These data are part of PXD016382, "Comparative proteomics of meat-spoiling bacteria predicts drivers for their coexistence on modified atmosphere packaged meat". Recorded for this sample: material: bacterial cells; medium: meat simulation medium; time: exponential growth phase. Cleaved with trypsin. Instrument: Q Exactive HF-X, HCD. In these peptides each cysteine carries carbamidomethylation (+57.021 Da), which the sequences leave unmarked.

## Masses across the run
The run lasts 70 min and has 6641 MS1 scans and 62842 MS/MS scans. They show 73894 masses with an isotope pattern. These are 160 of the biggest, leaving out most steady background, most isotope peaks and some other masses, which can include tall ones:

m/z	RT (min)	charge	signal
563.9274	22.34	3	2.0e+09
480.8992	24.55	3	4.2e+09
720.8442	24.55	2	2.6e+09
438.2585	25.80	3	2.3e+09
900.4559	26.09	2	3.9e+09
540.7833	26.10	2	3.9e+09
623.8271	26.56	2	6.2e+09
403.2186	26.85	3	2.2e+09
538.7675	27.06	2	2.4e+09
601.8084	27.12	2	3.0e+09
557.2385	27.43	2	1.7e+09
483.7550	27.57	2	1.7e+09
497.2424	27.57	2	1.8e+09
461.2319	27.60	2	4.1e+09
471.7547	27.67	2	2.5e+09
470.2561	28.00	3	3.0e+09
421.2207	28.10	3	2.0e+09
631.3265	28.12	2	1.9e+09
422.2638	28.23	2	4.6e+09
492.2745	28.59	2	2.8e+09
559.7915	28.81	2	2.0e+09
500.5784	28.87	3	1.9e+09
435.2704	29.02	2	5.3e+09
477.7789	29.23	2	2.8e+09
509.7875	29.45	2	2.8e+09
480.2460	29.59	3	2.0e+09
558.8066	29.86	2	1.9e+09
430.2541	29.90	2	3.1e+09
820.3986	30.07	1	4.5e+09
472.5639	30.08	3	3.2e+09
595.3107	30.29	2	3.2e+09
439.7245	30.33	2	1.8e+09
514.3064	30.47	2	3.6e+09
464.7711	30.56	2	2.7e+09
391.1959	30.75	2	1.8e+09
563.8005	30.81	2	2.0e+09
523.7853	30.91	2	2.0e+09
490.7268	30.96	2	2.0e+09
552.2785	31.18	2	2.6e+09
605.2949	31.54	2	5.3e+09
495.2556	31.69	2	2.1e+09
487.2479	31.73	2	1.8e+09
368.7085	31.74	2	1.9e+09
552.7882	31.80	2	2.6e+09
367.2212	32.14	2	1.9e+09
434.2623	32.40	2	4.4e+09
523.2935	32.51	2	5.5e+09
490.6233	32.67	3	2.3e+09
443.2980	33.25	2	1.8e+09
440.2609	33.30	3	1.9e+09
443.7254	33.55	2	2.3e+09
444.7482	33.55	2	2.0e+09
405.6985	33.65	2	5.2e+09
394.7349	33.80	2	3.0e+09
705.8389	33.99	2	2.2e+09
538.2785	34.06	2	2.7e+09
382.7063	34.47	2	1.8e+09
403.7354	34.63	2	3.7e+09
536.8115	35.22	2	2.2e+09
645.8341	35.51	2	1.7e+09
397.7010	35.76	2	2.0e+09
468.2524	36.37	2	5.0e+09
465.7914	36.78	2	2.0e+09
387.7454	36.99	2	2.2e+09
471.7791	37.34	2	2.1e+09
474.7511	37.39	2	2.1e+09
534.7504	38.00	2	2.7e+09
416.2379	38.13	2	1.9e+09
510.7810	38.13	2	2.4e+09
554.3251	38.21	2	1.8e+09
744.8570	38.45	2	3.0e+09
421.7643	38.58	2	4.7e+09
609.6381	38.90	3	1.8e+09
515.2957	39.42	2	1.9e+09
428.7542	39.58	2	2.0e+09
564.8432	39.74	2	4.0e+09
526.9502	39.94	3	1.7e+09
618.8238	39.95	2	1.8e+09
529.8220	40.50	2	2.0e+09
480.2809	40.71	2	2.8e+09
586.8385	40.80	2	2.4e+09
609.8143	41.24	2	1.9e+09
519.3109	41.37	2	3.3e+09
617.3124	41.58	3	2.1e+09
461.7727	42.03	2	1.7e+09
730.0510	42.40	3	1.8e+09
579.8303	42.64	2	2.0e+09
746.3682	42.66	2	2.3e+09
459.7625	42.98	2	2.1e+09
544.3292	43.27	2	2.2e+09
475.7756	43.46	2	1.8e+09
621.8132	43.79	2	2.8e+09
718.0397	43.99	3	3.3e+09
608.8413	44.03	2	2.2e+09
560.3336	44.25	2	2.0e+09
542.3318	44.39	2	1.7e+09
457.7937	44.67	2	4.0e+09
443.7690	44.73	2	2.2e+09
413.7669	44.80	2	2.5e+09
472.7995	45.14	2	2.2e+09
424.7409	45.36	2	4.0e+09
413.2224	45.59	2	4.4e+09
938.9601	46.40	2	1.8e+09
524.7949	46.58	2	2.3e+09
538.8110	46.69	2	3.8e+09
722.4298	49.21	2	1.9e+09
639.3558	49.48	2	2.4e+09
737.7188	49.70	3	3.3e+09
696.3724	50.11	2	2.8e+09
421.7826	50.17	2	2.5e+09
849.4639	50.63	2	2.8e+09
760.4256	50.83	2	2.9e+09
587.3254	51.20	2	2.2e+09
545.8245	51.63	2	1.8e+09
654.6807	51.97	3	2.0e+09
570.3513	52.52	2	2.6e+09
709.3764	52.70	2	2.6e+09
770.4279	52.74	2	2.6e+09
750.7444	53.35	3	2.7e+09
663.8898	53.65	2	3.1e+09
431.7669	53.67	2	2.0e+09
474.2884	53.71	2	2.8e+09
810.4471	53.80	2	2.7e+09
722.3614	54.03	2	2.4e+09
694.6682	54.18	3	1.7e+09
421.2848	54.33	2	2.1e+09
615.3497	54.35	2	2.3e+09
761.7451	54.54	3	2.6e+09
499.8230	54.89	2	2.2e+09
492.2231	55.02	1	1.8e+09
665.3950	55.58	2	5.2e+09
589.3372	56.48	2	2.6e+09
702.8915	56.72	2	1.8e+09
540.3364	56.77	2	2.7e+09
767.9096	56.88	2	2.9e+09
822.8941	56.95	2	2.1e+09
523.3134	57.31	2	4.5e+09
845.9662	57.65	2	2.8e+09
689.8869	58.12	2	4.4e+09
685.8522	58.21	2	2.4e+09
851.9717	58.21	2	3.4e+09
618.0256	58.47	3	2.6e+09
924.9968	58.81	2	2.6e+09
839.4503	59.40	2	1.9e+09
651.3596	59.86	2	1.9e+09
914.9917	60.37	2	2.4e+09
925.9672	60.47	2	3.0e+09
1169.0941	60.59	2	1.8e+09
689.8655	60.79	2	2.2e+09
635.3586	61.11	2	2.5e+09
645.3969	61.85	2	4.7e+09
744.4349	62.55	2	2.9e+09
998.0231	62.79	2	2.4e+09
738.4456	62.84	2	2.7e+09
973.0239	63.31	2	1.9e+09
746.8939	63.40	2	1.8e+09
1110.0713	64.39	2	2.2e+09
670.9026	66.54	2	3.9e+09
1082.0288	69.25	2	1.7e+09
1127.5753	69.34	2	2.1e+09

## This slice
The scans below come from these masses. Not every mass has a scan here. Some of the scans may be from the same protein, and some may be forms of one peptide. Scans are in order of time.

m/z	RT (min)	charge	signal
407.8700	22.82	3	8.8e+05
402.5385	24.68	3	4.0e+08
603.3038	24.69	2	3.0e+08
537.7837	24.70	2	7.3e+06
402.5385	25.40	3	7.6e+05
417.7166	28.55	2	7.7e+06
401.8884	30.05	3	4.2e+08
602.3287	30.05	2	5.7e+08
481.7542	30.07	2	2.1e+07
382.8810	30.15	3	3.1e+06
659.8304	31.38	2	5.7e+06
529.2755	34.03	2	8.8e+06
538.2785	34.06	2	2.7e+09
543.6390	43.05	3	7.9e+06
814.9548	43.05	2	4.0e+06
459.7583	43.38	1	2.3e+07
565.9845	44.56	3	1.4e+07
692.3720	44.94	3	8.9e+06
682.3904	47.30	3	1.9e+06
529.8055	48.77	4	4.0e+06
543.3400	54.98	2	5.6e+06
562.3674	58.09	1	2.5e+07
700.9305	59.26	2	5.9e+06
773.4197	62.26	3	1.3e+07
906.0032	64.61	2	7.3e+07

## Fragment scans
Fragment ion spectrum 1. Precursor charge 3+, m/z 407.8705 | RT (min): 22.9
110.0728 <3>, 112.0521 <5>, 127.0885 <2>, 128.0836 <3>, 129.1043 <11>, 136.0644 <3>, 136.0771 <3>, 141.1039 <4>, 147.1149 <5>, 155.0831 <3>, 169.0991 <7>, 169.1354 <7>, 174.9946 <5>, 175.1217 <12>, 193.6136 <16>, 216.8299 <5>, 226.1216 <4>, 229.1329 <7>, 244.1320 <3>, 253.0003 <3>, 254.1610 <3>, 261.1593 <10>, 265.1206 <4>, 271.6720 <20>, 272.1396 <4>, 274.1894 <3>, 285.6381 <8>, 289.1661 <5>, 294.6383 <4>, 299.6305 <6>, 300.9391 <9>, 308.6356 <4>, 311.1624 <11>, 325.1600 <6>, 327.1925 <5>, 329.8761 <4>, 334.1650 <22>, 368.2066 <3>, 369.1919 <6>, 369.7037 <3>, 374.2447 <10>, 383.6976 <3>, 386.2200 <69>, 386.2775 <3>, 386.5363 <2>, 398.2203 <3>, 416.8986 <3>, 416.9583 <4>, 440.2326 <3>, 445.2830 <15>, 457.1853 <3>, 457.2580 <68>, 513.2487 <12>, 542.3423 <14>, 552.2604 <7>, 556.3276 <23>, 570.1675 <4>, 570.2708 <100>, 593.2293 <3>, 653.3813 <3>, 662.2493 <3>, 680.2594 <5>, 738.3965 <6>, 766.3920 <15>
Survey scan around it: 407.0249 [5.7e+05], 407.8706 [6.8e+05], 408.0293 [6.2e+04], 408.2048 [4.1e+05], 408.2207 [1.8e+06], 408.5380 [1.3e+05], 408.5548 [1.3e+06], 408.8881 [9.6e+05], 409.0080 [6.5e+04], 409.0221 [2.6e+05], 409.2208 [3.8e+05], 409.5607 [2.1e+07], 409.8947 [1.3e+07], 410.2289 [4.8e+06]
Peak identities:
147.1149  y1 +K
261.1593  y2 +N
374.2447  y3 +L
445.2830  y4 +A
542.3423  y5 +P
271.6720  y5^2+
593.2293  b5
680.2594  b6 +S
129.1043  y1-18
244.1320  y2-17
662.2493  b6-18
386.5363  parent-64^3+
Matches:
- M[Oxidation]DKSDSPALNK (fairly confident, 90%)
Protein: Small ribosomal subunit protein uS12 (rpsL, A0AAW9K7T0)

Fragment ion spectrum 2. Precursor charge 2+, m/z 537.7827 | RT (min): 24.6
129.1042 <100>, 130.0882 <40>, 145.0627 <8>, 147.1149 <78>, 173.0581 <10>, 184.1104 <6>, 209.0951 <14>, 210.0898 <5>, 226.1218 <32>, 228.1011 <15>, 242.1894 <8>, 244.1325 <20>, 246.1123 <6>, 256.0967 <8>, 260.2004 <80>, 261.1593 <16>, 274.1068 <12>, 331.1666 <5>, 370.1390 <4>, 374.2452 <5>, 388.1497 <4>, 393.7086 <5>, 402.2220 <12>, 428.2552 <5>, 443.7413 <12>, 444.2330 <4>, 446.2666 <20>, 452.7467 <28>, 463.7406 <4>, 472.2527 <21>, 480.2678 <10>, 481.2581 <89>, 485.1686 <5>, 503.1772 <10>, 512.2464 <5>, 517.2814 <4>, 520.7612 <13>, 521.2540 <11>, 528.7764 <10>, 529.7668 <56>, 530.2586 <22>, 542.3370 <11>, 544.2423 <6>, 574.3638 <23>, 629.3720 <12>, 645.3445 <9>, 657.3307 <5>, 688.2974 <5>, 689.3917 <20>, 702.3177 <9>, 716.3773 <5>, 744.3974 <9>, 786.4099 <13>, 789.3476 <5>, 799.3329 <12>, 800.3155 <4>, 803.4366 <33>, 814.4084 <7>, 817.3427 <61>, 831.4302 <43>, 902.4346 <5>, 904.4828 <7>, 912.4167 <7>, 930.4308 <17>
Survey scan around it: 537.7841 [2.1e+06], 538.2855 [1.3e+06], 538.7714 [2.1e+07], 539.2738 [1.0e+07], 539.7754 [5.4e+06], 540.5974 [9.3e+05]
Against scan 1, this peptide measures about 147.04 Da lighter. Recurring here: scan 1's y1, y2, y3 and y5.
Peak identities:
147.1149  y1 +K
261.1593  y2 +N
374.2452  y3 +L
542.3370  y5 +PA
629.3720  y6 +S
744.3974  y7 +D
831.4302  y8 +S
480.2678  y9^2+ +K
244.1325  b2 +DK
331.1666  b3 +S
814.4084  b8
129.1042  y1-18
130.0882  y1-17
428.2552  y4-17
226.1218  b2-18
786.4099  a8
528.7764  parent-18^2+
Matches:
- DKSDSPALNK (confident, 99%)
Protein: Small ribosomal subunit protein uS12 (rpsL, A0AAW9K7T0)

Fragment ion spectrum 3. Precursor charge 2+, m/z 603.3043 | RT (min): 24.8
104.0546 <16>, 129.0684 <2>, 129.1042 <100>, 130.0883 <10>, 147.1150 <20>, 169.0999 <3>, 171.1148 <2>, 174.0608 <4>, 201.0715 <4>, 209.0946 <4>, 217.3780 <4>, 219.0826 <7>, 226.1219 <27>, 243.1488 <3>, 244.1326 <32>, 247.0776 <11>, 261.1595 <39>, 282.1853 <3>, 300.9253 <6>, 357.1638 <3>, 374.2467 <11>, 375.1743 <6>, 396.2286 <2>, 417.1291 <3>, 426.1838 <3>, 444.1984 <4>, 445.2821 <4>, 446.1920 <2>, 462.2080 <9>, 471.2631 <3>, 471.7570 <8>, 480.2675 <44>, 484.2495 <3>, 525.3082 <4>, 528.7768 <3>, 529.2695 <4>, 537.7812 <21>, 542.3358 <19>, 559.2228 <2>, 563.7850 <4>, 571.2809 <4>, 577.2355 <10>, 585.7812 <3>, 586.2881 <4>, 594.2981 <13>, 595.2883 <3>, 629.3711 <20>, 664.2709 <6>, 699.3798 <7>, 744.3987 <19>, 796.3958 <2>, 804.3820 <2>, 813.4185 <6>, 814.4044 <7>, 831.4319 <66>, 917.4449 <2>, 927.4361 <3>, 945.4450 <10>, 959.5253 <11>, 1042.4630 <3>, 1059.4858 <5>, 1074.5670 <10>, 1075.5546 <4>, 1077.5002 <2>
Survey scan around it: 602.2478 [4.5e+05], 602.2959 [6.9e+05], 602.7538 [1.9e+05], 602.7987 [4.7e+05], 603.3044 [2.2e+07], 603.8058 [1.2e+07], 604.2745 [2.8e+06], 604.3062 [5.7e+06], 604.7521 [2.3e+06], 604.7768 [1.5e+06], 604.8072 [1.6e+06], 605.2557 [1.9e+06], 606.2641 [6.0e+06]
Compared with scan 1, the neutral mass is about 16.00 Da lighter. The peaks in common include that scan's y1, y2, y3, y4 and y5. Moved by the same mass: scan 1's b5 to 577.2355, b6 to 664.2709.
Peak identities:
147.1150  y1 +K
261.1595  y2 +N
374.2467  y3 +L
445.2821  y4 +A
542.3358  y5 +P
629.3711  y6 +S
744.3987  y7 +D
831.4319  y8 +S
959.5253  y9 +K
480.2675  y9^2+
537.7812  y10^2+ +D
247.0776  b2 +MD
375.1743  b3 +K
462.2080  b4 +S
577.2355  b5 +D
664.2709  b6 +S
945.4450  b9 +PAL
1059.4858  b10 +N
129.1042  y1-18
130.0883  y1-17
243.1488  y2-18
244.1326  y2-17
525.3082  y5-17
813.4185  y8-18
814.4044  y8-17
471.2631  y9-18^2+
471.7570  y9-17^2+
528.7768  y10-18^2+
529.2695  y10-17^2+
357.1638  b3-18
444.1984  b4-18
559.2228  b5-18
927.4361  b9-18
1042.4630  b10-17
219.0826  a2
917.4449  a9
594.2981  parent-18^2+
169.0999  int(PA)
282.1853  int(PAL)
396.2286  int(PALN)
446.1920  int(DKSD)
104.0546  imm. M
Matches:
- MDKSDSPALNK (confident, 99%)
Protein: Small ribosomal subunit protein uS12 (rpsL, A0AAW9K7T0)

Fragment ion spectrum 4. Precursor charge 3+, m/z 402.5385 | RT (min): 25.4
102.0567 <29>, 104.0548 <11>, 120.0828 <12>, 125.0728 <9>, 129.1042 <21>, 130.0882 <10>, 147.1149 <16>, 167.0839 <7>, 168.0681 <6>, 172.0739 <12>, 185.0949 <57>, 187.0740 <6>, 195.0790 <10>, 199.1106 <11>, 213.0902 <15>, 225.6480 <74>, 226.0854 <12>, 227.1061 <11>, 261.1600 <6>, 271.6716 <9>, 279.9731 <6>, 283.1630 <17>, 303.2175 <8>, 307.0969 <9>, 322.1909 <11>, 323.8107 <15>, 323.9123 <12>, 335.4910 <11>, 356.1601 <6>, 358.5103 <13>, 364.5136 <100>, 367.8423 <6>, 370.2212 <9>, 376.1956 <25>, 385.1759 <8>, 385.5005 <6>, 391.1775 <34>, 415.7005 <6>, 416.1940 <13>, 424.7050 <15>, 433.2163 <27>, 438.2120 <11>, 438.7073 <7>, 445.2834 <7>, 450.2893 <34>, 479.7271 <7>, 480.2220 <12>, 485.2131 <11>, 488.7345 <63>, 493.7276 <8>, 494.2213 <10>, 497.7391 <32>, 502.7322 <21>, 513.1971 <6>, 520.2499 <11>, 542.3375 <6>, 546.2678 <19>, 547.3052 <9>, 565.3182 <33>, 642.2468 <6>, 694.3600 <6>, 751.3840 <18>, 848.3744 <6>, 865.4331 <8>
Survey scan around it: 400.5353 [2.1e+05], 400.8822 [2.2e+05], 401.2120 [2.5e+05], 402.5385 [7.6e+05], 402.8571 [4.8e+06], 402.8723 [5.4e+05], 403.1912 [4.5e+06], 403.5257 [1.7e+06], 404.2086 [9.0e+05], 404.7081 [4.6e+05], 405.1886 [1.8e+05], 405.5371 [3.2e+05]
Same neutral mass as scan 3, in a different charge state. The peaks in common include scan 3's y1, y2, y4 and y5.
Peak identities:
147.1149  y1 +K
261.1600  y2 +N
445.2834  y4 +AL
542.3375  y5 +P
271.6716  y5^2+
129.1042  y1-18
130.0882  y1-17
104.0548  imm. M
Matches:
- MDKSDSPALNK (fairly confident, 90%)
Protein: Small ribosomal subunit protein uS12 (rpsL, A0AAW9K7T0)
Further peaks fit a co-eluting peptide: DPENGEDFRK (3+, m/z 402.86): b2 213.0902, y2 303.2175, y3 450.2893, y4 565.3182, b6 642.2468, y5 694.3600, y6 751.3840, y7 865.4331

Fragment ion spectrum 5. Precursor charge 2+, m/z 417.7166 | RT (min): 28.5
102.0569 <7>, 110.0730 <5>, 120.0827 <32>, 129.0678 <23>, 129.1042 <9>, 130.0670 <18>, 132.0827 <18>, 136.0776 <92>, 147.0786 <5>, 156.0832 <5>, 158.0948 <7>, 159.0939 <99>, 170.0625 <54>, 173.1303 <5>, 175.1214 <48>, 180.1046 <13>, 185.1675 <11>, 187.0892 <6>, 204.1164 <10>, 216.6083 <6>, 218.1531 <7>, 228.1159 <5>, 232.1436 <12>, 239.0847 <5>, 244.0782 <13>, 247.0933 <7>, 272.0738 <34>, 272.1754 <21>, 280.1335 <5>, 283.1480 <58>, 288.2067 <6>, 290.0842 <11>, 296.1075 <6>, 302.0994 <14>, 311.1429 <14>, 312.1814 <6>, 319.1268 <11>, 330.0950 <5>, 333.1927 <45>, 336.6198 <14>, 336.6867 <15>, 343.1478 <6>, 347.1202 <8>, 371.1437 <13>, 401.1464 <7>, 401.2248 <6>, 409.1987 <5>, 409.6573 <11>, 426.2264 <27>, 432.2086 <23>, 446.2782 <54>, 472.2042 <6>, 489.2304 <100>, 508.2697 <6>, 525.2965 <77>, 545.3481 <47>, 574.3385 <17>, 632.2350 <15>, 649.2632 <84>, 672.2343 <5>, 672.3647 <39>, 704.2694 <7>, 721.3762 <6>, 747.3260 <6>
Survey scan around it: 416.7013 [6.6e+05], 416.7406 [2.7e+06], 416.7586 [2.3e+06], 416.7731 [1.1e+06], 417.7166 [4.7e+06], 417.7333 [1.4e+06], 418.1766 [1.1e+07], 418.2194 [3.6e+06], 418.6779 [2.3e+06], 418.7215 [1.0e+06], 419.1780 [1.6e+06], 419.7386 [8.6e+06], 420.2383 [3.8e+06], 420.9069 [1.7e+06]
Peak identities:
175.1214  y1 +R
232.1436  y2 +G
333.1927  y3 +T
446.2782  y4 +I
545.3481  y5 +V
290.0842  b2 +EC
158.0948  y1-17
272.0738  b2-18
371.1437  b3-18
102.0569  a1
409.1987  parent-17^2+
Matches:
- ECVITGR (confident, 99%)
Protein: Large ribosomal subunit protein bL28 (rpmB, A0AAW9KE25)

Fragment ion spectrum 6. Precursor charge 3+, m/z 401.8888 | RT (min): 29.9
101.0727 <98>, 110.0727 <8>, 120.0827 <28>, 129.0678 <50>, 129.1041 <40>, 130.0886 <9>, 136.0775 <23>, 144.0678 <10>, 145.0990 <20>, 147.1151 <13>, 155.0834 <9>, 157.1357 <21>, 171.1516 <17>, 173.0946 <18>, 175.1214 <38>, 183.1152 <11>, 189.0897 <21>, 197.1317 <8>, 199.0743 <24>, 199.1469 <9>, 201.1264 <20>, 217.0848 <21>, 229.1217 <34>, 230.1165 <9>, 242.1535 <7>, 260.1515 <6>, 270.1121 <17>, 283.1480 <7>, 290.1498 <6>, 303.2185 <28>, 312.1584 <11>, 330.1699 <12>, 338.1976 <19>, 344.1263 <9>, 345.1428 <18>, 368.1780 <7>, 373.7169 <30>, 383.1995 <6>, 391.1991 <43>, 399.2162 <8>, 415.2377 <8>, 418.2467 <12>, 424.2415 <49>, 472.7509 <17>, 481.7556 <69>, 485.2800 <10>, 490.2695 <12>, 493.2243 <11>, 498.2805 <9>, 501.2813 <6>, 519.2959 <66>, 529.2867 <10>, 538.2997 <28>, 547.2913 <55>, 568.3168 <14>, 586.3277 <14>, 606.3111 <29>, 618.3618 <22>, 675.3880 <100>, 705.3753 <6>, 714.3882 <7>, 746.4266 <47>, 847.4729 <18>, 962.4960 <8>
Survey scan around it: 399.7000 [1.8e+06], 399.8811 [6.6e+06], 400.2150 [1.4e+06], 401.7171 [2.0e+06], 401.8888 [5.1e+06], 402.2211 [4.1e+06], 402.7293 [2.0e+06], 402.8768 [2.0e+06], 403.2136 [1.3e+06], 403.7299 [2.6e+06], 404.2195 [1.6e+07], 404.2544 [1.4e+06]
Peak identities:
147.1151  y1 +K
303.2185  y2 +R
418.2467  y3 +D
519.2959  y4 +T
260.1515  y4^2+
618.3618  y5 +V
675.3880  y6 +G
338.1976  y6^2+
746.4266  y7 +A
373.7169  y7^2+
847.4729  y8 +T
424.2415  y8^2+
962.4960  y9 +D
481.7556  y9^2+
538.2997  y10^2+ +L
129.0678  b2 +GA
242.1535  b3 +L
129.1041  y1-18
130.0886  y1-17
501.2813  y4-18
415.2377  y8-18^2+
472.7509  y9-18^2+
101.0727  a2
145.0990  int(TA-28)
155.0834  int(TA-18)
173.0946  int(TA)
183.1152  int(VT-18)
189.0897  int(DT-28)
199.0743  int(DT-18)
201.1264  int(VT)
217.0848  int(DT)
229.1217  int(LD)
230.1165  int(TAG)
312.1584  int(LDT-18)
330.1699  int(LDT)
345.1428  int(DTAG)
Matches:
- GALDTAGVTDRK (confident, 99%)
Protein: Small ribosomal subunit protein uS12 (rpsL, A0AAW9K7T0)

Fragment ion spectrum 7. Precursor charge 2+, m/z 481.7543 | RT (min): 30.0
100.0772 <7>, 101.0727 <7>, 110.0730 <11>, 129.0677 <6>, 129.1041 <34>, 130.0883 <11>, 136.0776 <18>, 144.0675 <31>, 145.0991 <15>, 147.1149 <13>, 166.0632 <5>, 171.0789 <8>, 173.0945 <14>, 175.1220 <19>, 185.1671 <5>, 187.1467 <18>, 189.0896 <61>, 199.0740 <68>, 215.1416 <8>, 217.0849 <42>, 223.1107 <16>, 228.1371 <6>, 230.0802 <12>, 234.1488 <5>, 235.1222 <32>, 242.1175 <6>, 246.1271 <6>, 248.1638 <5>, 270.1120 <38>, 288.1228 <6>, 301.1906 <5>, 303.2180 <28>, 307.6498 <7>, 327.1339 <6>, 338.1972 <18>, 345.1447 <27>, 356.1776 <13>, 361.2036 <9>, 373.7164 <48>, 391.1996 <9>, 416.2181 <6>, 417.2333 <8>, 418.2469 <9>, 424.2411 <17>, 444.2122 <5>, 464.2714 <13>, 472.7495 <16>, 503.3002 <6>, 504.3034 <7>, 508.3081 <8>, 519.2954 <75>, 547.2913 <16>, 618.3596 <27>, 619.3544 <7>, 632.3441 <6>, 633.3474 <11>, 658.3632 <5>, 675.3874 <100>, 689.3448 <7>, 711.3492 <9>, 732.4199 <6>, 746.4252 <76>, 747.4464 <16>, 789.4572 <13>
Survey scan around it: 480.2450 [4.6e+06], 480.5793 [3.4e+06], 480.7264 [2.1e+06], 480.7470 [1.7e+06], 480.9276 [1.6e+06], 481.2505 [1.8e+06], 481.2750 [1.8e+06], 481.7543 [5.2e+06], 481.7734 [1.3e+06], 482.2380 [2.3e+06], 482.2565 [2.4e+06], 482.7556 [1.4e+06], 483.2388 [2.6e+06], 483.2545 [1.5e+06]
Relative to scan 6, this peptide measures about 241.15 Da lighter. The peaks in common include that scan's y3, y4, y5, y6, y6^2+, y7, y7^2+ and y8^2+.
Peak identities:
147.1149  y1 +K
303.2180  y2 +R
418.2469  y3 +D
519.2954  y4 +T
618.3596  y5 +V
675.3874  y6 +G
338.1972  y6^2+
746.4252  y7 +A
373.7164  y7^2+
424.2411  y8^2+ +T
217.0849  b2 +DT
288.1228  b3 +A
345.1447  b4 +G
444.2122  b5 +V
129.1041  y1-18
130.0883  y1-17
658.3632  y6-17
199.0740  b2-18
270.1120  b3-18
327.1339  b4-18
189.0896  a2
416.2181  a5
472.7495  parent-18^2+
101.0727  int(AG-28)
129.0677  int(AG)
145.0991  int(TA-28)
173.0945  int(TA)
228.1371  int(AGV)
Matches:
- DTAGVTDRK (confident, 99%)
Protein: Small ribosomal subunit protein uS12 (rpsL, A0AAW9K7T0)

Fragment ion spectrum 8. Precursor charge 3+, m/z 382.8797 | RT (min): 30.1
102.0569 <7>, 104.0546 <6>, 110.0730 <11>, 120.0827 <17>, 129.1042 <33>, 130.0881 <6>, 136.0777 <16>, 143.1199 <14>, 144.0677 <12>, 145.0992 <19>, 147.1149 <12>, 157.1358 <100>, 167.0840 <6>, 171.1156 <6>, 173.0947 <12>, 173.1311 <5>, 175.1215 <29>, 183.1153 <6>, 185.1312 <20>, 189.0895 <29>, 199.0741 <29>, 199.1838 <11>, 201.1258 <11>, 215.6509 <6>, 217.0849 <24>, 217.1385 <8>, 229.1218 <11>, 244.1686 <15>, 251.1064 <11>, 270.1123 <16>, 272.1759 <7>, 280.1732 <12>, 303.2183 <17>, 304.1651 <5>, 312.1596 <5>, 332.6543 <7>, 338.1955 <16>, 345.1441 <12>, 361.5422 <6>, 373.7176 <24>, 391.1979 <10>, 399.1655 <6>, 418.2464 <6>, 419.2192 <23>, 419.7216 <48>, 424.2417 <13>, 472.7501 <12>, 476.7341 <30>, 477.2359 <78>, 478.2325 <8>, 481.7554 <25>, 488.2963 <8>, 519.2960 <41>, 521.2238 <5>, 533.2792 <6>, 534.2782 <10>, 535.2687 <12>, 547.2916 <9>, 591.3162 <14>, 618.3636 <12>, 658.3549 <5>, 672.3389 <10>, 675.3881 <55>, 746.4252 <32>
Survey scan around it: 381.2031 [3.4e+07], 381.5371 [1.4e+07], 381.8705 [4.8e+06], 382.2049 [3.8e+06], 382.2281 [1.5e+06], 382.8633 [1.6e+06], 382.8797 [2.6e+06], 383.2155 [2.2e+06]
Relative to scan 6, the neutral mass is about 57.03 Da lighter. Shared peaks include scan 6's y4, y5, y6, y6^2+, y7, y7^2+, y8^2+ and y9^2+. Shifted by that mass: scan 6's b3 to 185.1312 (b2 here).
Peak identities:
147.1149  y1 +K
303.2183  y2 +R
418.2464  y3 +D
519.2960  y4 +T
618.3636  y5 +V
675.3881  y6 +G
338.1955  y6^2+
746.4252  y7 +A
373.7176  y7^2+
424.2417  y8^2+ +T
481.7554  y9^2+ +D
185.1312  b2 +AL
129.1042  y1-18
130.0881  y1-17
658.3549  y6-17
472.7501  y9-18^2+
157.1358  a2
345.1441  int(DTAG)
Matches:
- ALDTAGVTDRK (confident, 99%)
Protein: Small ribosomal subunit protein uS12 (rpsL, A0AAW9K7T0)

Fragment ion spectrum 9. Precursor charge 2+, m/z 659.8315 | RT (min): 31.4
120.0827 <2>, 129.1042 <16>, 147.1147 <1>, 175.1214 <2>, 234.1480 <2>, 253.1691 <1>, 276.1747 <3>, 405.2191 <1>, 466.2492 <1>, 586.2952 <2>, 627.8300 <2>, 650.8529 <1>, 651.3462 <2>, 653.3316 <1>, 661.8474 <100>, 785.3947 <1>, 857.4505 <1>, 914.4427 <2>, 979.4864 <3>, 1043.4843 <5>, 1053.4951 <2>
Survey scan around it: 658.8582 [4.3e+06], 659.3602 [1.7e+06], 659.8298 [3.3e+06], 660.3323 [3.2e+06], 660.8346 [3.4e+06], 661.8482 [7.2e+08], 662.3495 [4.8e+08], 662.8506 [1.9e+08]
Peak identities:
175.1214  y1 +R
785.3947  y6
914.4427  y7 +E
1043.4843  y8 +E
586.2952  y9^2+ +K
276.1747  b2 +FK
405.2191  b3 +E
120.0827  imm. F
Matches:
- FKEEYVAYNR (fairly confident, 90%)
Protein: Uncharacterized protein (CNY62_00960, A0A291BUT3, Brochothrix thermosphacta)

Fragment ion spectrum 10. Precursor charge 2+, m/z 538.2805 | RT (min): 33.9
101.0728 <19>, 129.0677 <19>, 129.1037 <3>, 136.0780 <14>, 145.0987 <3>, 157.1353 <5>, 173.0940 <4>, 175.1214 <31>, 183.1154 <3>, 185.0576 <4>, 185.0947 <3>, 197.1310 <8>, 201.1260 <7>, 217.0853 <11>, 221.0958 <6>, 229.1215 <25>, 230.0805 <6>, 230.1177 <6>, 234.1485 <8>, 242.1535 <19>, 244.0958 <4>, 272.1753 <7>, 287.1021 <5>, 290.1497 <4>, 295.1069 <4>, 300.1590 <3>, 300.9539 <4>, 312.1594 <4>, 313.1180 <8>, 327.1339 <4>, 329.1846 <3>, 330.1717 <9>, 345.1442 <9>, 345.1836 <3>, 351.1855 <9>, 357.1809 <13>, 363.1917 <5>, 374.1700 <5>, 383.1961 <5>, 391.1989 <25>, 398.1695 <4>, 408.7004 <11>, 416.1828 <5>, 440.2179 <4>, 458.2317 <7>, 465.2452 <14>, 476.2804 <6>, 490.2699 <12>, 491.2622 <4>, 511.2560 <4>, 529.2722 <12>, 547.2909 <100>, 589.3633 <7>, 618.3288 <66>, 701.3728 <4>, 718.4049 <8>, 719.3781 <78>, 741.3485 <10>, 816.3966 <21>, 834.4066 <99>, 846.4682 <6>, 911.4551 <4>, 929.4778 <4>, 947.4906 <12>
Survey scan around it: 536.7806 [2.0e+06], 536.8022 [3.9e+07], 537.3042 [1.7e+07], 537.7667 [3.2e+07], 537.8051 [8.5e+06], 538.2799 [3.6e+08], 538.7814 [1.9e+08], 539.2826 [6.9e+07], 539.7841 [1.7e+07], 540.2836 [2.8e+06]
Compared with scan 6, this peptide measures about 128.10 Da lighter. Recurring here: scan 6's b2 and b3. Shifted by that mass: scan 6's y2 to 175.1214 (y1 here), y3 to 290.1497 (y2 here), y4 to 391.1989 (y3 here), y5 to 490.2699 (y4 here), y6 to 547.2909 (y5 here).
Peak identities:
175.1214  y1 +R
290.1497  y2 +D
391.1989  y3 +T
490.2699  y4 +V
547.2909  y5 +G
618.3288  y6 +A
719.3781  y7 +T
834.4066  y8 +D
947.4906  y9 +L
129.0677  b2 +GA
242.1535  b3 +L
357.1809  b4 +D
458.2317  b5 +T
529.2722  b6 +A
374.1700  y3-17
701.3728  y7-18
351.1855  y7-18^2+
816.3966  y8-18
408.7004  y8-18^2+
929.4778  y9-18
465.2452  y9-18^2+
440.2179  b5-18
511.2560  b6-18
101.0728  a2
329.1846  a4
145.0987  int(TA-28)
173.0940  int(TA)
183.1154  int(VT-18)
201.1260  int(VT)
217.0853  int(DT)
229.1215  int(LD)
230.1177  int(TAG)
300.1590  int(ALD)
312.1594  int(LDT-18)
330.1717  int(LDT)
345.1442  int(DTAG)
Matches:
- GALDTAGVTDR (confident, 99%)
Protein: Small ribosomal subunit protein uS12 (rpsL, A0AAW9K7T0)

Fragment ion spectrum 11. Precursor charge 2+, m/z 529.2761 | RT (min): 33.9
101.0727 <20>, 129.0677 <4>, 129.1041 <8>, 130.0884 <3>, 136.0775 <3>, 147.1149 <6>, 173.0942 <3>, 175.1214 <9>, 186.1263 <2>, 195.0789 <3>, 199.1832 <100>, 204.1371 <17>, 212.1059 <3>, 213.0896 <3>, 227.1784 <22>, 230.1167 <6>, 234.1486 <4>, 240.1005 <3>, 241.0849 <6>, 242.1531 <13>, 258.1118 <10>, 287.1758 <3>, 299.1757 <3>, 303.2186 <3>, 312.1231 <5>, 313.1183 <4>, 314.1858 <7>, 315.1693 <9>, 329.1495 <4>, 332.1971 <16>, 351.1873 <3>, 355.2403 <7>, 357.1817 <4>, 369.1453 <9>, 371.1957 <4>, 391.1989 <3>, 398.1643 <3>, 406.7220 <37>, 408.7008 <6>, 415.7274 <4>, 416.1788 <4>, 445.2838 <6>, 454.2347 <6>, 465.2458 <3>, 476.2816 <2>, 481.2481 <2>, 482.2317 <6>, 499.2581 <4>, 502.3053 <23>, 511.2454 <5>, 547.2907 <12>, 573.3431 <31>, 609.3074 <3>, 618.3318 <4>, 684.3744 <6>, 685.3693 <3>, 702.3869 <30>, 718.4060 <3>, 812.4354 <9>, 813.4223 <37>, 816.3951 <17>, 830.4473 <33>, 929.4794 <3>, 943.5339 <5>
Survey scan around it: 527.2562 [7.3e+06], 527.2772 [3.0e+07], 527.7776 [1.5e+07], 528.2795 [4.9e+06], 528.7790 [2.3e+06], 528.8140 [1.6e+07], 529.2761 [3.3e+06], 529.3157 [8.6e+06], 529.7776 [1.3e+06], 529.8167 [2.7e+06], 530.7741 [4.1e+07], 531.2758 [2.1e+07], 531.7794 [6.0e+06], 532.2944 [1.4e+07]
Against scan 10, this peptide measures about 18.01 Da lighter. Shared peaks include scan 10's b2, b3, b4, y1, y3, y5 and y6. Moved by the same mass: scan 10's y8 to 816.3951, y9 to 929.4794.
Peak identities:
175.1214  y1 +R
391.1989  y3 +TD
547.2907  y5 +GV
618.3318  y6 +A
351.1873  y7^2+ +T[Dehydrated]
816.3951  y8 +D
408.7008  y8^2+
929.4794  y9 +L
465.2458  y9^2+
129.0677  b2 +GA
242.1531  b3 +L
357.1817  b4 +D
101.0727  a2
Matches:
- GALDT[Dehydrated]AGVTDR (fairly confident, 85%)
Protein: Small ribosomal subunit protein uS12 (rpsL, A0AAW9K7T0)

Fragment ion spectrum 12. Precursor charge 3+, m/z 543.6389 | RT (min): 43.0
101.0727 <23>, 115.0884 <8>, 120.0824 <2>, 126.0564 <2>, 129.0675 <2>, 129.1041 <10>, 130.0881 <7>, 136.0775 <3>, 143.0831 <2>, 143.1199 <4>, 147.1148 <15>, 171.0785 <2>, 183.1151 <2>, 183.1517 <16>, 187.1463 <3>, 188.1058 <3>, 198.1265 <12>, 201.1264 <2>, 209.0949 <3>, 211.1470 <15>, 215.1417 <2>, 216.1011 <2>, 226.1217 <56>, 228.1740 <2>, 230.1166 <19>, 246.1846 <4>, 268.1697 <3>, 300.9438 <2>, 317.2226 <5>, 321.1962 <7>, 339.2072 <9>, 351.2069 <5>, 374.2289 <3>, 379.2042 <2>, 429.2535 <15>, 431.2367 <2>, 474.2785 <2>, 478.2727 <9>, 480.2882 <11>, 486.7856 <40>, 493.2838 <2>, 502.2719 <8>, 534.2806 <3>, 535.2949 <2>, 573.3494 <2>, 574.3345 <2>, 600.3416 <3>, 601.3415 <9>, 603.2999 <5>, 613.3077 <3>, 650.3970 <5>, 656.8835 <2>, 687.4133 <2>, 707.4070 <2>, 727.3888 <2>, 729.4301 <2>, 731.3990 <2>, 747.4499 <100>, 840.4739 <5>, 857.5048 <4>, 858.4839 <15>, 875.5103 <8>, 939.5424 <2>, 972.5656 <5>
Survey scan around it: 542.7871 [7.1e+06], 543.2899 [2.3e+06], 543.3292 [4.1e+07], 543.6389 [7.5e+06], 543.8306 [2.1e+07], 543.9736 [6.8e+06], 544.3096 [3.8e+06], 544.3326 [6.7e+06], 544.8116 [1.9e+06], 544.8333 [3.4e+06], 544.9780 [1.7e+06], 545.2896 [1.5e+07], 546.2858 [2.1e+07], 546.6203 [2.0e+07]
Peak identities:
147.1148  y1 +K
603.2999  y5
731.3990  y6 +K
600.3416  y10^2+
656.8835  y11^2+ +I
707.4070  y12^2+ +T
216.1011  b2 +NT
129.1041  y1-18
130.0881  y1-17
188.1058  a2
101.0727  imm. Q
Matches:
- NTTILQNLKPNMNK (fairly confident, 90%)
Protein: PhzF family phenazine biosynthesis protein (RAK27_14835, A0AAW9KA16)
Further peaks fit a co-eluting peptide: LPQPGIYAVK (2+, m/z 543.33): b2 211.1470, y2 246.1846, y3 317.2226, b3 339.2072, y4 480.2882, b5 493.2838, y6 650.3970, y7 747.4499, b8 840.4739, y8 875.5103, b9 939.5424, y9 972.5656

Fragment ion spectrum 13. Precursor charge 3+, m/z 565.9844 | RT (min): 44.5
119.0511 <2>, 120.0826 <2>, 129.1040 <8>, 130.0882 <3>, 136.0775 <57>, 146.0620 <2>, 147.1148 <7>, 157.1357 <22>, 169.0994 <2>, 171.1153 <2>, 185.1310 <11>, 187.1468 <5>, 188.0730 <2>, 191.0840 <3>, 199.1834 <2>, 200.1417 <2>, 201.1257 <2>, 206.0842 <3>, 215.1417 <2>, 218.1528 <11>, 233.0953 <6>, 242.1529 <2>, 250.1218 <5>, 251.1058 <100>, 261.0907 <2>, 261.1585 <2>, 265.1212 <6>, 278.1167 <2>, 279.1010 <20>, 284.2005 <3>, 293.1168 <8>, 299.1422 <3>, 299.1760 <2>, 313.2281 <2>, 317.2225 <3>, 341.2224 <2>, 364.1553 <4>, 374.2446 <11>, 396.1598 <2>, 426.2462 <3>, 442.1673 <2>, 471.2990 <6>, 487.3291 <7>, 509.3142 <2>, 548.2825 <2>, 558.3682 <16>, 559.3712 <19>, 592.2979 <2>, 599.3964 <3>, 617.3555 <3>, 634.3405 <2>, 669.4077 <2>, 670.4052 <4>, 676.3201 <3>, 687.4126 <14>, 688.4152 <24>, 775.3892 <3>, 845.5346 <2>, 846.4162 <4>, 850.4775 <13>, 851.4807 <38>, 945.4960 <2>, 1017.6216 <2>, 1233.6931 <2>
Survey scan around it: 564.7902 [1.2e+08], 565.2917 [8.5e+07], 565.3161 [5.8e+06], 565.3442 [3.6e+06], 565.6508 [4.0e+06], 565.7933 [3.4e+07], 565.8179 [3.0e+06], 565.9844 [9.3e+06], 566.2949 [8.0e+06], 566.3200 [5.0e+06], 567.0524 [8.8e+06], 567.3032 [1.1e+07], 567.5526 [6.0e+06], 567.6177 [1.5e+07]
Peak identities:
147.1148  y1 +K
261.1585  y2 +N
374.2446  y3 +L
471.2990  y4 +P
599.3964  y5 +K
845.5346  y7 +FV
1017.6216  y9 +TA
509.3142  y9^2+
1233.6931  y11 +SE
617.3555  y11^2+
185.1310  b2 +AL
299.1760  b3 +N
129.1040  y1-18
130.0882  y1-17
341.2224  y6-17^2+
157.1357  a2
120.0826  imm. F
136.0775  imm. Y
Matches:
- ALNYSETAFVKPLNK isolated at M+1 (confident, 99%)
Protein: PhzF family phenazine biosynthesis protein (RAK27_14835, A0AAW9KA16)

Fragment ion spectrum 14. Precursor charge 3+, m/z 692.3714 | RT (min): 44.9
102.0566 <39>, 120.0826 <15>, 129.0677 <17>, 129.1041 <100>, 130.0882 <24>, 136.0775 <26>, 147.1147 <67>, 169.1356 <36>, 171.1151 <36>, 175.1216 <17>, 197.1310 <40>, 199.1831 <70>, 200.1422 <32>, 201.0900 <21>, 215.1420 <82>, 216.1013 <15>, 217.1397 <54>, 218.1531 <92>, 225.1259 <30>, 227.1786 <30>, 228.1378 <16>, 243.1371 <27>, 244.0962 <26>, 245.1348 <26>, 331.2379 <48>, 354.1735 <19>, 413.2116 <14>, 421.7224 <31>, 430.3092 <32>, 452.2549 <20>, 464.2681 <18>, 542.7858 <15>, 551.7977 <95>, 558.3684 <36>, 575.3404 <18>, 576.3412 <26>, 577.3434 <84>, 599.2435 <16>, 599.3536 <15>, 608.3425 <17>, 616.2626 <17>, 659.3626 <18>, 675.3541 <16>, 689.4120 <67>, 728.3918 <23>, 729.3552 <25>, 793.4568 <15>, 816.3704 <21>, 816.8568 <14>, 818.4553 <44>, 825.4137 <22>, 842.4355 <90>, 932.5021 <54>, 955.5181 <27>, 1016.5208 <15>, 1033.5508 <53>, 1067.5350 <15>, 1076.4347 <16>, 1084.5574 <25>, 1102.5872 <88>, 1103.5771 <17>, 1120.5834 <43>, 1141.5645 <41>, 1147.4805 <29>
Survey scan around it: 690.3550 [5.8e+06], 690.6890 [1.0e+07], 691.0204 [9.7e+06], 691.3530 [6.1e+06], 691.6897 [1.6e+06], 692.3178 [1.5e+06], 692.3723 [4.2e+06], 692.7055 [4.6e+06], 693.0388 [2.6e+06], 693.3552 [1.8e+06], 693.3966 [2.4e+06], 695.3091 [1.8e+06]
Peak identities:
147.1147  y1 +K
218.1531  y2 +A
331.2379  y3 +I
430.3092  y4 +V
558.3684  y5 +Q
689.4120  y6 +M
818.4553  y7 +E
932.5021  y8 +N
1033.5508  y9 +T
1120.5834  y10 +S
227.1786  b2 +LL
599.3536  b5 +KED
728.3918  b6 +E
842.4355  b7 +N
421.7224  b7^2+
955.5181  b8 +L
129.1041  y1-18
130.0882  y1-17
200.1422  y2-18
1016.5208  y9-17
169.1356  b3-18^2+
825.4137  b7-17
413.2116  b7-17^2+
199.1831  a2
216.1013  int(TN)
228.1378  int(NL)
244.0962  int(EN)
102.0566  imm. E
Matches:
- LLKEDENLSTNEMQVIAK (confident, 99%)
Protein: PhzF family phenazine biosynthesis protein (RAK27_14835, A0AAW9KA16)

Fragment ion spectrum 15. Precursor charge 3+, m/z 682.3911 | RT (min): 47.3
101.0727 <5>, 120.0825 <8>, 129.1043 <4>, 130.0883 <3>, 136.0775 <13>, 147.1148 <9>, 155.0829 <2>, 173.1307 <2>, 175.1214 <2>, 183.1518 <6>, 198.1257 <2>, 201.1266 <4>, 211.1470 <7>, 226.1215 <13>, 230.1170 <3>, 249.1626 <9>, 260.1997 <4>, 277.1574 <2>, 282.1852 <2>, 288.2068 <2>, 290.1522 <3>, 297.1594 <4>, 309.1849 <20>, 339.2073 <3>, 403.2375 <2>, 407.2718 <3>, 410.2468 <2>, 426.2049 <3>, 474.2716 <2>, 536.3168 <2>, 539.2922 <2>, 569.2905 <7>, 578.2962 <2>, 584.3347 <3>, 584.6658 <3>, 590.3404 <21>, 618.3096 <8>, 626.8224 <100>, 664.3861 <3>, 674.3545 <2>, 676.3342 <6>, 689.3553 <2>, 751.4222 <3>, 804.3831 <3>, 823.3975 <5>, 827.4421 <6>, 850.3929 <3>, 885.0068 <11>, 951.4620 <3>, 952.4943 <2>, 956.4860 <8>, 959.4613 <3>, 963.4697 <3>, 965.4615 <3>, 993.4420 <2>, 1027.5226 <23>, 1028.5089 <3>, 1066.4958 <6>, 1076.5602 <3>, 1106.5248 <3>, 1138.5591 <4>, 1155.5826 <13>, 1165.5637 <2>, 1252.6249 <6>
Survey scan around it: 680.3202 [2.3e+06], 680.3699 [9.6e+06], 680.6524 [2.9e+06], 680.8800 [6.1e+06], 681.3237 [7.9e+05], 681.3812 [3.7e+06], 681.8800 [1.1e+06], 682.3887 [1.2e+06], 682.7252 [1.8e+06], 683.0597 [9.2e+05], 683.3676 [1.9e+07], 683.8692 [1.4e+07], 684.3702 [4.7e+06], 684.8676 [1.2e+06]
Peak identities:
175.1214  y1 +R
288.2068  y2 +I
751.4222  y13^2+
885.0068  y16^2+ +PGI
590.3404  y16^3+
277.1574  b2 +YI
1076.5602  b10-17
249.1626  a2
101.0727  imm. Q
136.0775  imm. Y
Matches:
- YIPGIGHNLQEHSVVLIR (tentative, 40%)
Protein: Small ribosomal subunit protein uS12 (rpsL, A0AAW9K7T0), if the peptide is right

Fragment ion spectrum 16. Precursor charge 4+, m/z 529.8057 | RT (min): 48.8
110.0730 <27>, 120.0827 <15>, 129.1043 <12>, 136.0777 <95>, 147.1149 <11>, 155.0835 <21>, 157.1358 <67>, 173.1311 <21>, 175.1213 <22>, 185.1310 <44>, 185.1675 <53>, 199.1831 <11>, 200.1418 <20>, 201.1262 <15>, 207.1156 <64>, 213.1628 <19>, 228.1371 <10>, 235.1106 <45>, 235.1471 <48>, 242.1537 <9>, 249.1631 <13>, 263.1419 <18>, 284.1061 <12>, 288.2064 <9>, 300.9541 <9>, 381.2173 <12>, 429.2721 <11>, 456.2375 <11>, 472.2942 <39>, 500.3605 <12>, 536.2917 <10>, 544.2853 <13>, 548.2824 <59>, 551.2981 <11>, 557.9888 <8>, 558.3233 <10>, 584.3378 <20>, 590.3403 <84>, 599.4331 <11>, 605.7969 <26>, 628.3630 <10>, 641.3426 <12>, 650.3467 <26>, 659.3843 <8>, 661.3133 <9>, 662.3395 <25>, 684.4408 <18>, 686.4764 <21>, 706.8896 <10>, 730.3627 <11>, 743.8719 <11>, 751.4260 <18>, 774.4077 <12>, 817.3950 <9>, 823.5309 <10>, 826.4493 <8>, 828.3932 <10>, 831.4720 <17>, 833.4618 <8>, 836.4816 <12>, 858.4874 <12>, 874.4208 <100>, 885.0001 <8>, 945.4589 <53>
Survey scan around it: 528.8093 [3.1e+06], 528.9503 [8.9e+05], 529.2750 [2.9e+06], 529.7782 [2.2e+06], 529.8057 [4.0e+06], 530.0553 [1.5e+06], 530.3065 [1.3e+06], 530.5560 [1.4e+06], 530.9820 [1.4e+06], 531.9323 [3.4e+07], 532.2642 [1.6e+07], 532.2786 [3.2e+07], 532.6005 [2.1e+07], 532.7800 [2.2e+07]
Peak identities:
175.1213  y1 +R
288.2064  y2 +I
500.3605  y4 +VL
599.4331  y5 +V
823.5309  y7 +HS
751.4260  y13^2+
836.4816  y15^2+ +GI
557.9888  y15^3+
885.0001  y16^2+ +P
590.3403  y16^3+
235.1106  b2 +AY
207.1156  a2
228.1371  int(GIG)
110.0730  imm. H
136.0777  imm. Y
558.3233  y15^3+ 13C
Matches:
- AYIPGIGHNLQEHSVVLIR (confident, 99%)
Protein: Small ribosomal subunit protein uS12 (rpsL, A0AAW9K7T0)

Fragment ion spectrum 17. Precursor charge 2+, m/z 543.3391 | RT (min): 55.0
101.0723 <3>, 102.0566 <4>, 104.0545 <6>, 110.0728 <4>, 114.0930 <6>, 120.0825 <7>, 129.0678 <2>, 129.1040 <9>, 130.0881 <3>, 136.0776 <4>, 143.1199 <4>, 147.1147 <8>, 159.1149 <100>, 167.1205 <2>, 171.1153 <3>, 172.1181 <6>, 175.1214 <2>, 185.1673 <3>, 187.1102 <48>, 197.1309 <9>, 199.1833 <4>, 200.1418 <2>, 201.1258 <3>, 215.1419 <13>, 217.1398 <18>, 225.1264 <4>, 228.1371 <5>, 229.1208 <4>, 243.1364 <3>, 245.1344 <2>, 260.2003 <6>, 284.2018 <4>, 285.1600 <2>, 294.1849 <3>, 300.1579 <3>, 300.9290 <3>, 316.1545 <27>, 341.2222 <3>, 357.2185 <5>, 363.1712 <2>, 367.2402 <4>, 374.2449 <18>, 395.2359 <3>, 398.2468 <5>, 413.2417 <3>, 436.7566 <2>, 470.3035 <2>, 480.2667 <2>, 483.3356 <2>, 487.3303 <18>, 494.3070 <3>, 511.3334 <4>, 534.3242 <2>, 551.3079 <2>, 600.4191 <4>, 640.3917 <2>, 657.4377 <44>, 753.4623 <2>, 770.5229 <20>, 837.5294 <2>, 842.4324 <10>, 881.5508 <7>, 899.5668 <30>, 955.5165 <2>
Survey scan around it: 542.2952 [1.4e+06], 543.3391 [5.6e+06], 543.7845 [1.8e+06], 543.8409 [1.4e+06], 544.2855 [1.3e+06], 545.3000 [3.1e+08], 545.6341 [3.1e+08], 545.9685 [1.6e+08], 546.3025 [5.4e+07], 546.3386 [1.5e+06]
Peak identities:
147.1147  y1 +K
260.2003  y2 +L
374.2449  y3 +N
487.3303  y4 +I
600.4191  y5 +L
657.4377  y6 +G
770.5229  y7 +I
899.5668  y8 +E
187.1102  b2 +SV
316.1545  b3 +E
129.1040  y1-18
130.0881  y1-17
357.2185  y3-17
470.3035  y4-17
881.5508  y8-18
159.1149  a2
143.1199  int(IG-28)
171.1153  int(IG)
200.1418  int(IN-28)
201.1258  int(VE-28)
215.1419  int(EI-28)
225.1264  int(EI-18)
228.1371  int(IN)
229.1208  int(VE)
243.1364  int(EI)
284.2018  int(IGL)
300.1579  int(EIG)
341.2222  int(LIN)
398.2468  int(GLIN)
413.2417  int(EIGL)
102.0566  imm. E
Matches:
- SVEIGLINLK (confident, 99%)
Protein: Sugar phosphate isomerase/epimerase (RAK27_01720, A0AAW9JP67)

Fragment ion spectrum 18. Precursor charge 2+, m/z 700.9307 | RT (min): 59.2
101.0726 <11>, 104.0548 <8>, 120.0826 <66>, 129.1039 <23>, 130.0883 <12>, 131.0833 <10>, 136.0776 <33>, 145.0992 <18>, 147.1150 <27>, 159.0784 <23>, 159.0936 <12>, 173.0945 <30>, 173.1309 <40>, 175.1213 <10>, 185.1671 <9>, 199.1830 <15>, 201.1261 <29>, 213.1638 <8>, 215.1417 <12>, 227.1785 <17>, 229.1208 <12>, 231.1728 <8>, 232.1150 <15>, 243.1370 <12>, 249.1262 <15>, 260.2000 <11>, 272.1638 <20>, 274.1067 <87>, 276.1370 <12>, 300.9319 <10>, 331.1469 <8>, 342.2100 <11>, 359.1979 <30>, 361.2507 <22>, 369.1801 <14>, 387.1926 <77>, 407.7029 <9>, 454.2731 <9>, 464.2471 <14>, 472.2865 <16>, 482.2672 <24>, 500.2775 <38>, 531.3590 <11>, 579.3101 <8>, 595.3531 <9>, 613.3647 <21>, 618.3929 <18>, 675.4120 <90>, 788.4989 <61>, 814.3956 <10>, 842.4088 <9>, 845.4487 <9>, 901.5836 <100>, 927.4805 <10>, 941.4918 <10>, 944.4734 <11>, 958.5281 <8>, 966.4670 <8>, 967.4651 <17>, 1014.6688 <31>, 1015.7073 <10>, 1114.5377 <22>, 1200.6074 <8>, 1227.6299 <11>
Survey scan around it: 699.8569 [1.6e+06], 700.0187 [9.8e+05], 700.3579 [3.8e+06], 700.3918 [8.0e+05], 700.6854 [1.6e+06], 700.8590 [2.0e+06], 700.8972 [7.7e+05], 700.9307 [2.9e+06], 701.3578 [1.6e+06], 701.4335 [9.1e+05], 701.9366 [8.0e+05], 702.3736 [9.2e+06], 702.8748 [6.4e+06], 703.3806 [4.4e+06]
Peak identities:
147.1150  y1 +K
260.2000  y2 +L
361.2507  y3 +T
531.3590  y5 +GI
618.3929  y6 +S
675.4120  y7 +G
788.4989  y8 +I
901.5836  y9 +L
1014.6688  y10 +I
159.0784  b2 +SA
274.1067  b3 +D
387.1926  b4 +L
500.2775  b5 +I
613.3647  b6 +L
129.1039  y1-18
130.0883  y1-17
369.1801  b4-18
482.2672  b5-18
595.3531  b6-18
131.0833  a2
359.1979  a4
472.2865  a5
199.1830  int(LI-28)
201.1261  int(DL-28)
215.1417  int(IT)
227.1785  int(LI)
229.1208  int(DL)
272.1638  int(GIT)
Matches:
- SADLILIGSGITLK (confident, 99%)
Protein: Type 1 glutamine amidotransferase-like domain-containing protein (RAK27_09920, A0AAW9K6H9)

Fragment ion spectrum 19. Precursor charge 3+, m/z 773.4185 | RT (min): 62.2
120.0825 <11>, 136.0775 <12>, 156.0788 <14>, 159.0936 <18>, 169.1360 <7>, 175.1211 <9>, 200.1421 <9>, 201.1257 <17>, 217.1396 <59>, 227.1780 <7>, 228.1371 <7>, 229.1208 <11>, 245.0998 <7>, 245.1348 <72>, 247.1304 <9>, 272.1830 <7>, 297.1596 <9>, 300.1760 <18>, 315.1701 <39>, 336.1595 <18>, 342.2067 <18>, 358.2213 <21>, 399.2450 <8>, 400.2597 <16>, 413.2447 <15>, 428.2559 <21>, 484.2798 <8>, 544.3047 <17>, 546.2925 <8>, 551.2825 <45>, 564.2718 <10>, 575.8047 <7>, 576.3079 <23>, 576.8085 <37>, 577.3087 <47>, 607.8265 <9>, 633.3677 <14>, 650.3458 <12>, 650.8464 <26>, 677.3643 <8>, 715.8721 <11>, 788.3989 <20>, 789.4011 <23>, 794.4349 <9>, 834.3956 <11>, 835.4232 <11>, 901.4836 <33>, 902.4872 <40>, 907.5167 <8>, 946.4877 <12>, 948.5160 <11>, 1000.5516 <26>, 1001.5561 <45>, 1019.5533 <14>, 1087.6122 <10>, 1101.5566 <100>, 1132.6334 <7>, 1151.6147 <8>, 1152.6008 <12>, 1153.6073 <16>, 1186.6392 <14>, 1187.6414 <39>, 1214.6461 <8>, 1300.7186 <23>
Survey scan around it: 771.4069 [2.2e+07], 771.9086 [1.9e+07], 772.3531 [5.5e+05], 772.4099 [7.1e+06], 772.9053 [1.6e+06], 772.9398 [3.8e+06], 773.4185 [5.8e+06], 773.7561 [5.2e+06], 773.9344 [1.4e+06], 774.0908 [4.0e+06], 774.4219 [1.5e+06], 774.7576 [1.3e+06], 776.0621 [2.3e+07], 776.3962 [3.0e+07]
Peak identities:
156.0788  y1 +H
834.3956  y7
1101.5566  y10 +PGI
551.2825  y10^2+
1214.6461  y11 +I
607.8265  y11^2+
201.1257  b2 +LS
315.1701  b3 +N
428.2559  b4 +L
715.8721  y13-18^2+
297.1596  b3-18
400.2597  a4
228.1371  int(GIG)
336.1595  int(TAY)
342.2067  int(LEV)
136.0775  imm. Y
Matches:
- LSNLLEVTAYIPGIGHNLQEH (fairly confident, 90%)
Protein: Small ribosomal subunit protein uS12 (rpsL, A0AAW9K7T0)

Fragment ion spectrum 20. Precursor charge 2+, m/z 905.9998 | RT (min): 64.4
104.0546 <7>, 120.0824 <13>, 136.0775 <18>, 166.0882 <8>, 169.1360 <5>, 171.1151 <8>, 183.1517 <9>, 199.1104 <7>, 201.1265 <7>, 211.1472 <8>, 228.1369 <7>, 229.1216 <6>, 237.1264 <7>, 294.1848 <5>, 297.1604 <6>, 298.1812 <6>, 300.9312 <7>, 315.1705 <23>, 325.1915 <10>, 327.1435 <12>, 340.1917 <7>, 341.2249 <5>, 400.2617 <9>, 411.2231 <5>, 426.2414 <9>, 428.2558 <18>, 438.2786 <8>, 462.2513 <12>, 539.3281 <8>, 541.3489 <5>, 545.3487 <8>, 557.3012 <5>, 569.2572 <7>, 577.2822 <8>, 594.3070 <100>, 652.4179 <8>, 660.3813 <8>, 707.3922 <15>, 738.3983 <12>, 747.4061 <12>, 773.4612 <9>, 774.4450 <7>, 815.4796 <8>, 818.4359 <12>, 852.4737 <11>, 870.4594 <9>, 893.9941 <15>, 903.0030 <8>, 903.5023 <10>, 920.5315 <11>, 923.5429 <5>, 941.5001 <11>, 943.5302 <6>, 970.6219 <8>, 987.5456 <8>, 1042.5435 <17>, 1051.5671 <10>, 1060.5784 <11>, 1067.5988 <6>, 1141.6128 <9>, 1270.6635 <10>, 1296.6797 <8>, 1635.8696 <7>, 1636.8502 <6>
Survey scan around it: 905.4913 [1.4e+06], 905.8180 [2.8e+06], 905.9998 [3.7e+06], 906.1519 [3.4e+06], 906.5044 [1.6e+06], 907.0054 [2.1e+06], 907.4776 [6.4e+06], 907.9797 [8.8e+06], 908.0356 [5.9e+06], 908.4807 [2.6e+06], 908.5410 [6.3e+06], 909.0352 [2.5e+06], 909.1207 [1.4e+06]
Compared with scan 19, the neutral mass is about 507.25 Da lighter. The peaks in common include scan 19's b2, b3 and b4. Moved by the same mass: scan 19's y7 to 327.1435 (y3 here), y10 to 594.3070 (y6 here), y11 to 707.3922 (y7 here).
Peak identities:
327.1435  y3 +GHN
594.3070  y6 +PGI
707.3922  y7 +I
870.4594  y8 +Y
941.5001  y9 +A
1042.5435  y10 +T
1141.6128  y11 +V
1270.6635  y12 +E
201.1265  b2 +LS
315.1705  b3 +N
428.2558  b4 +L
577.2822  y6-17
297.1604  b3-18
400.2617  a4
171.1151  int(GI)
183.1517  int(IP-28)
211.1472  int(IP)
228.1369  int(NL)
229.1216  int(EV)
325.1915  int(PGIG)
341.2249  int(NLL)
462.2513  int(PGIGH)
136.0775  imm. Y
Matches:
- LSNLLEVTAYIPGIGHN (confident, 99%)
Protein: Small ribosomal subunit protein uS12 (rpsL, A0AAW9K7T0)

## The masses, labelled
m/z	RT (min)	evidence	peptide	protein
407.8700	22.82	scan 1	M[Oxidation]DKSDSPALNK	rpsL
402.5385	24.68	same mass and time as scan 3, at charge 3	MDKSDSPALNK	rpsL
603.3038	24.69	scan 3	MDKSDSPALNK	rpsL
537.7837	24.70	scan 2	DKSDSPALNK	rpsL
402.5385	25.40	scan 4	MDKSDSPALNK	rpsL
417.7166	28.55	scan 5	ECVITGR	rpmB
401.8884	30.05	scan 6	GALDTAGVTDRK	rpsL
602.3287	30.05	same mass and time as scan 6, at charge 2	GALDTAGVTDRK	rpsL
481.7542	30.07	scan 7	DTAGVTDRK	rpsL
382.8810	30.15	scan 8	ALDTAGVTDRK	rpsL
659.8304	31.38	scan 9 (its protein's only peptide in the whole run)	FKEEYVAYNR	Uncharacterized protein (A0A291BUT3) (rests on one peptide)
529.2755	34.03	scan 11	GALDT[Dehydrated]AGVTDR	rpsL
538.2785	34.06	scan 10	GALDTAGVTDR	rpsL
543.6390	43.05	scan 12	NTTILQNLKPNMNK	PhzF family phenazine biosynthesis protein (A0AAW9KA16)
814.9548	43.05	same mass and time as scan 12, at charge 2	NTTILQNLKPNMNK	PhzF family phenazine biosynthesis protein (A0AAW9KA16)
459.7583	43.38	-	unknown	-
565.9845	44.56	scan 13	ALNYSETAFVKPLNK isolated at M+1	PhzF family phenazine biosynthesis protein (A0AAW9KA16)
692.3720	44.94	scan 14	LLKEDENLSTNEMQVIAK	PhzF family phenazine biosynthesis protein (A0AAW9KA16)
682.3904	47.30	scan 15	YIPGIGHNLQEHSVVLIR (only a guess)	rpsL, if the peptide is right
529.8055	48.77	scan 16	AYIPGIGHNLQEHSVVLIR	rpsL
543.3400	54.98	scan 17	SVEIGLINLK	Sugar phosphate isomerase/epimerase (A0AAW9JP67)
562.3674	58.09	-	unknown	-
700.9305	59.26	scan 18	SADLILIGSGITLK	Type 1 glutamine amidotransferase-like domain-containing protein (A0AAW9K6H9)
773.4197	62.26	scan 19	LSNLLEVTAYIPGIGHNLQEH	rpsL
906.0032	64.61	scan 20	LSNLLEVTAYIPGIGHN	rpsL

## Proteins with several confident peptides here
- Scans 1, 2, 3, 4, 6, 7, 8, 10, 11, 16, 19 and 20: 9 peptides of Small ribosomal subunit protein uS12 (rpsL, A0AAW9K7T0). These scans cover residues 16-26, 70-96 and 113-124 of its 137 residues. Scan 15 may belong here too.
- Scans 12, 13 and 14: 3 peptides of PhzF family phenazine biosynthesis protein (RAK27_14835, A0AAW9KA16). These scans cover residues 24-56 and 166-179 of its 289 residues.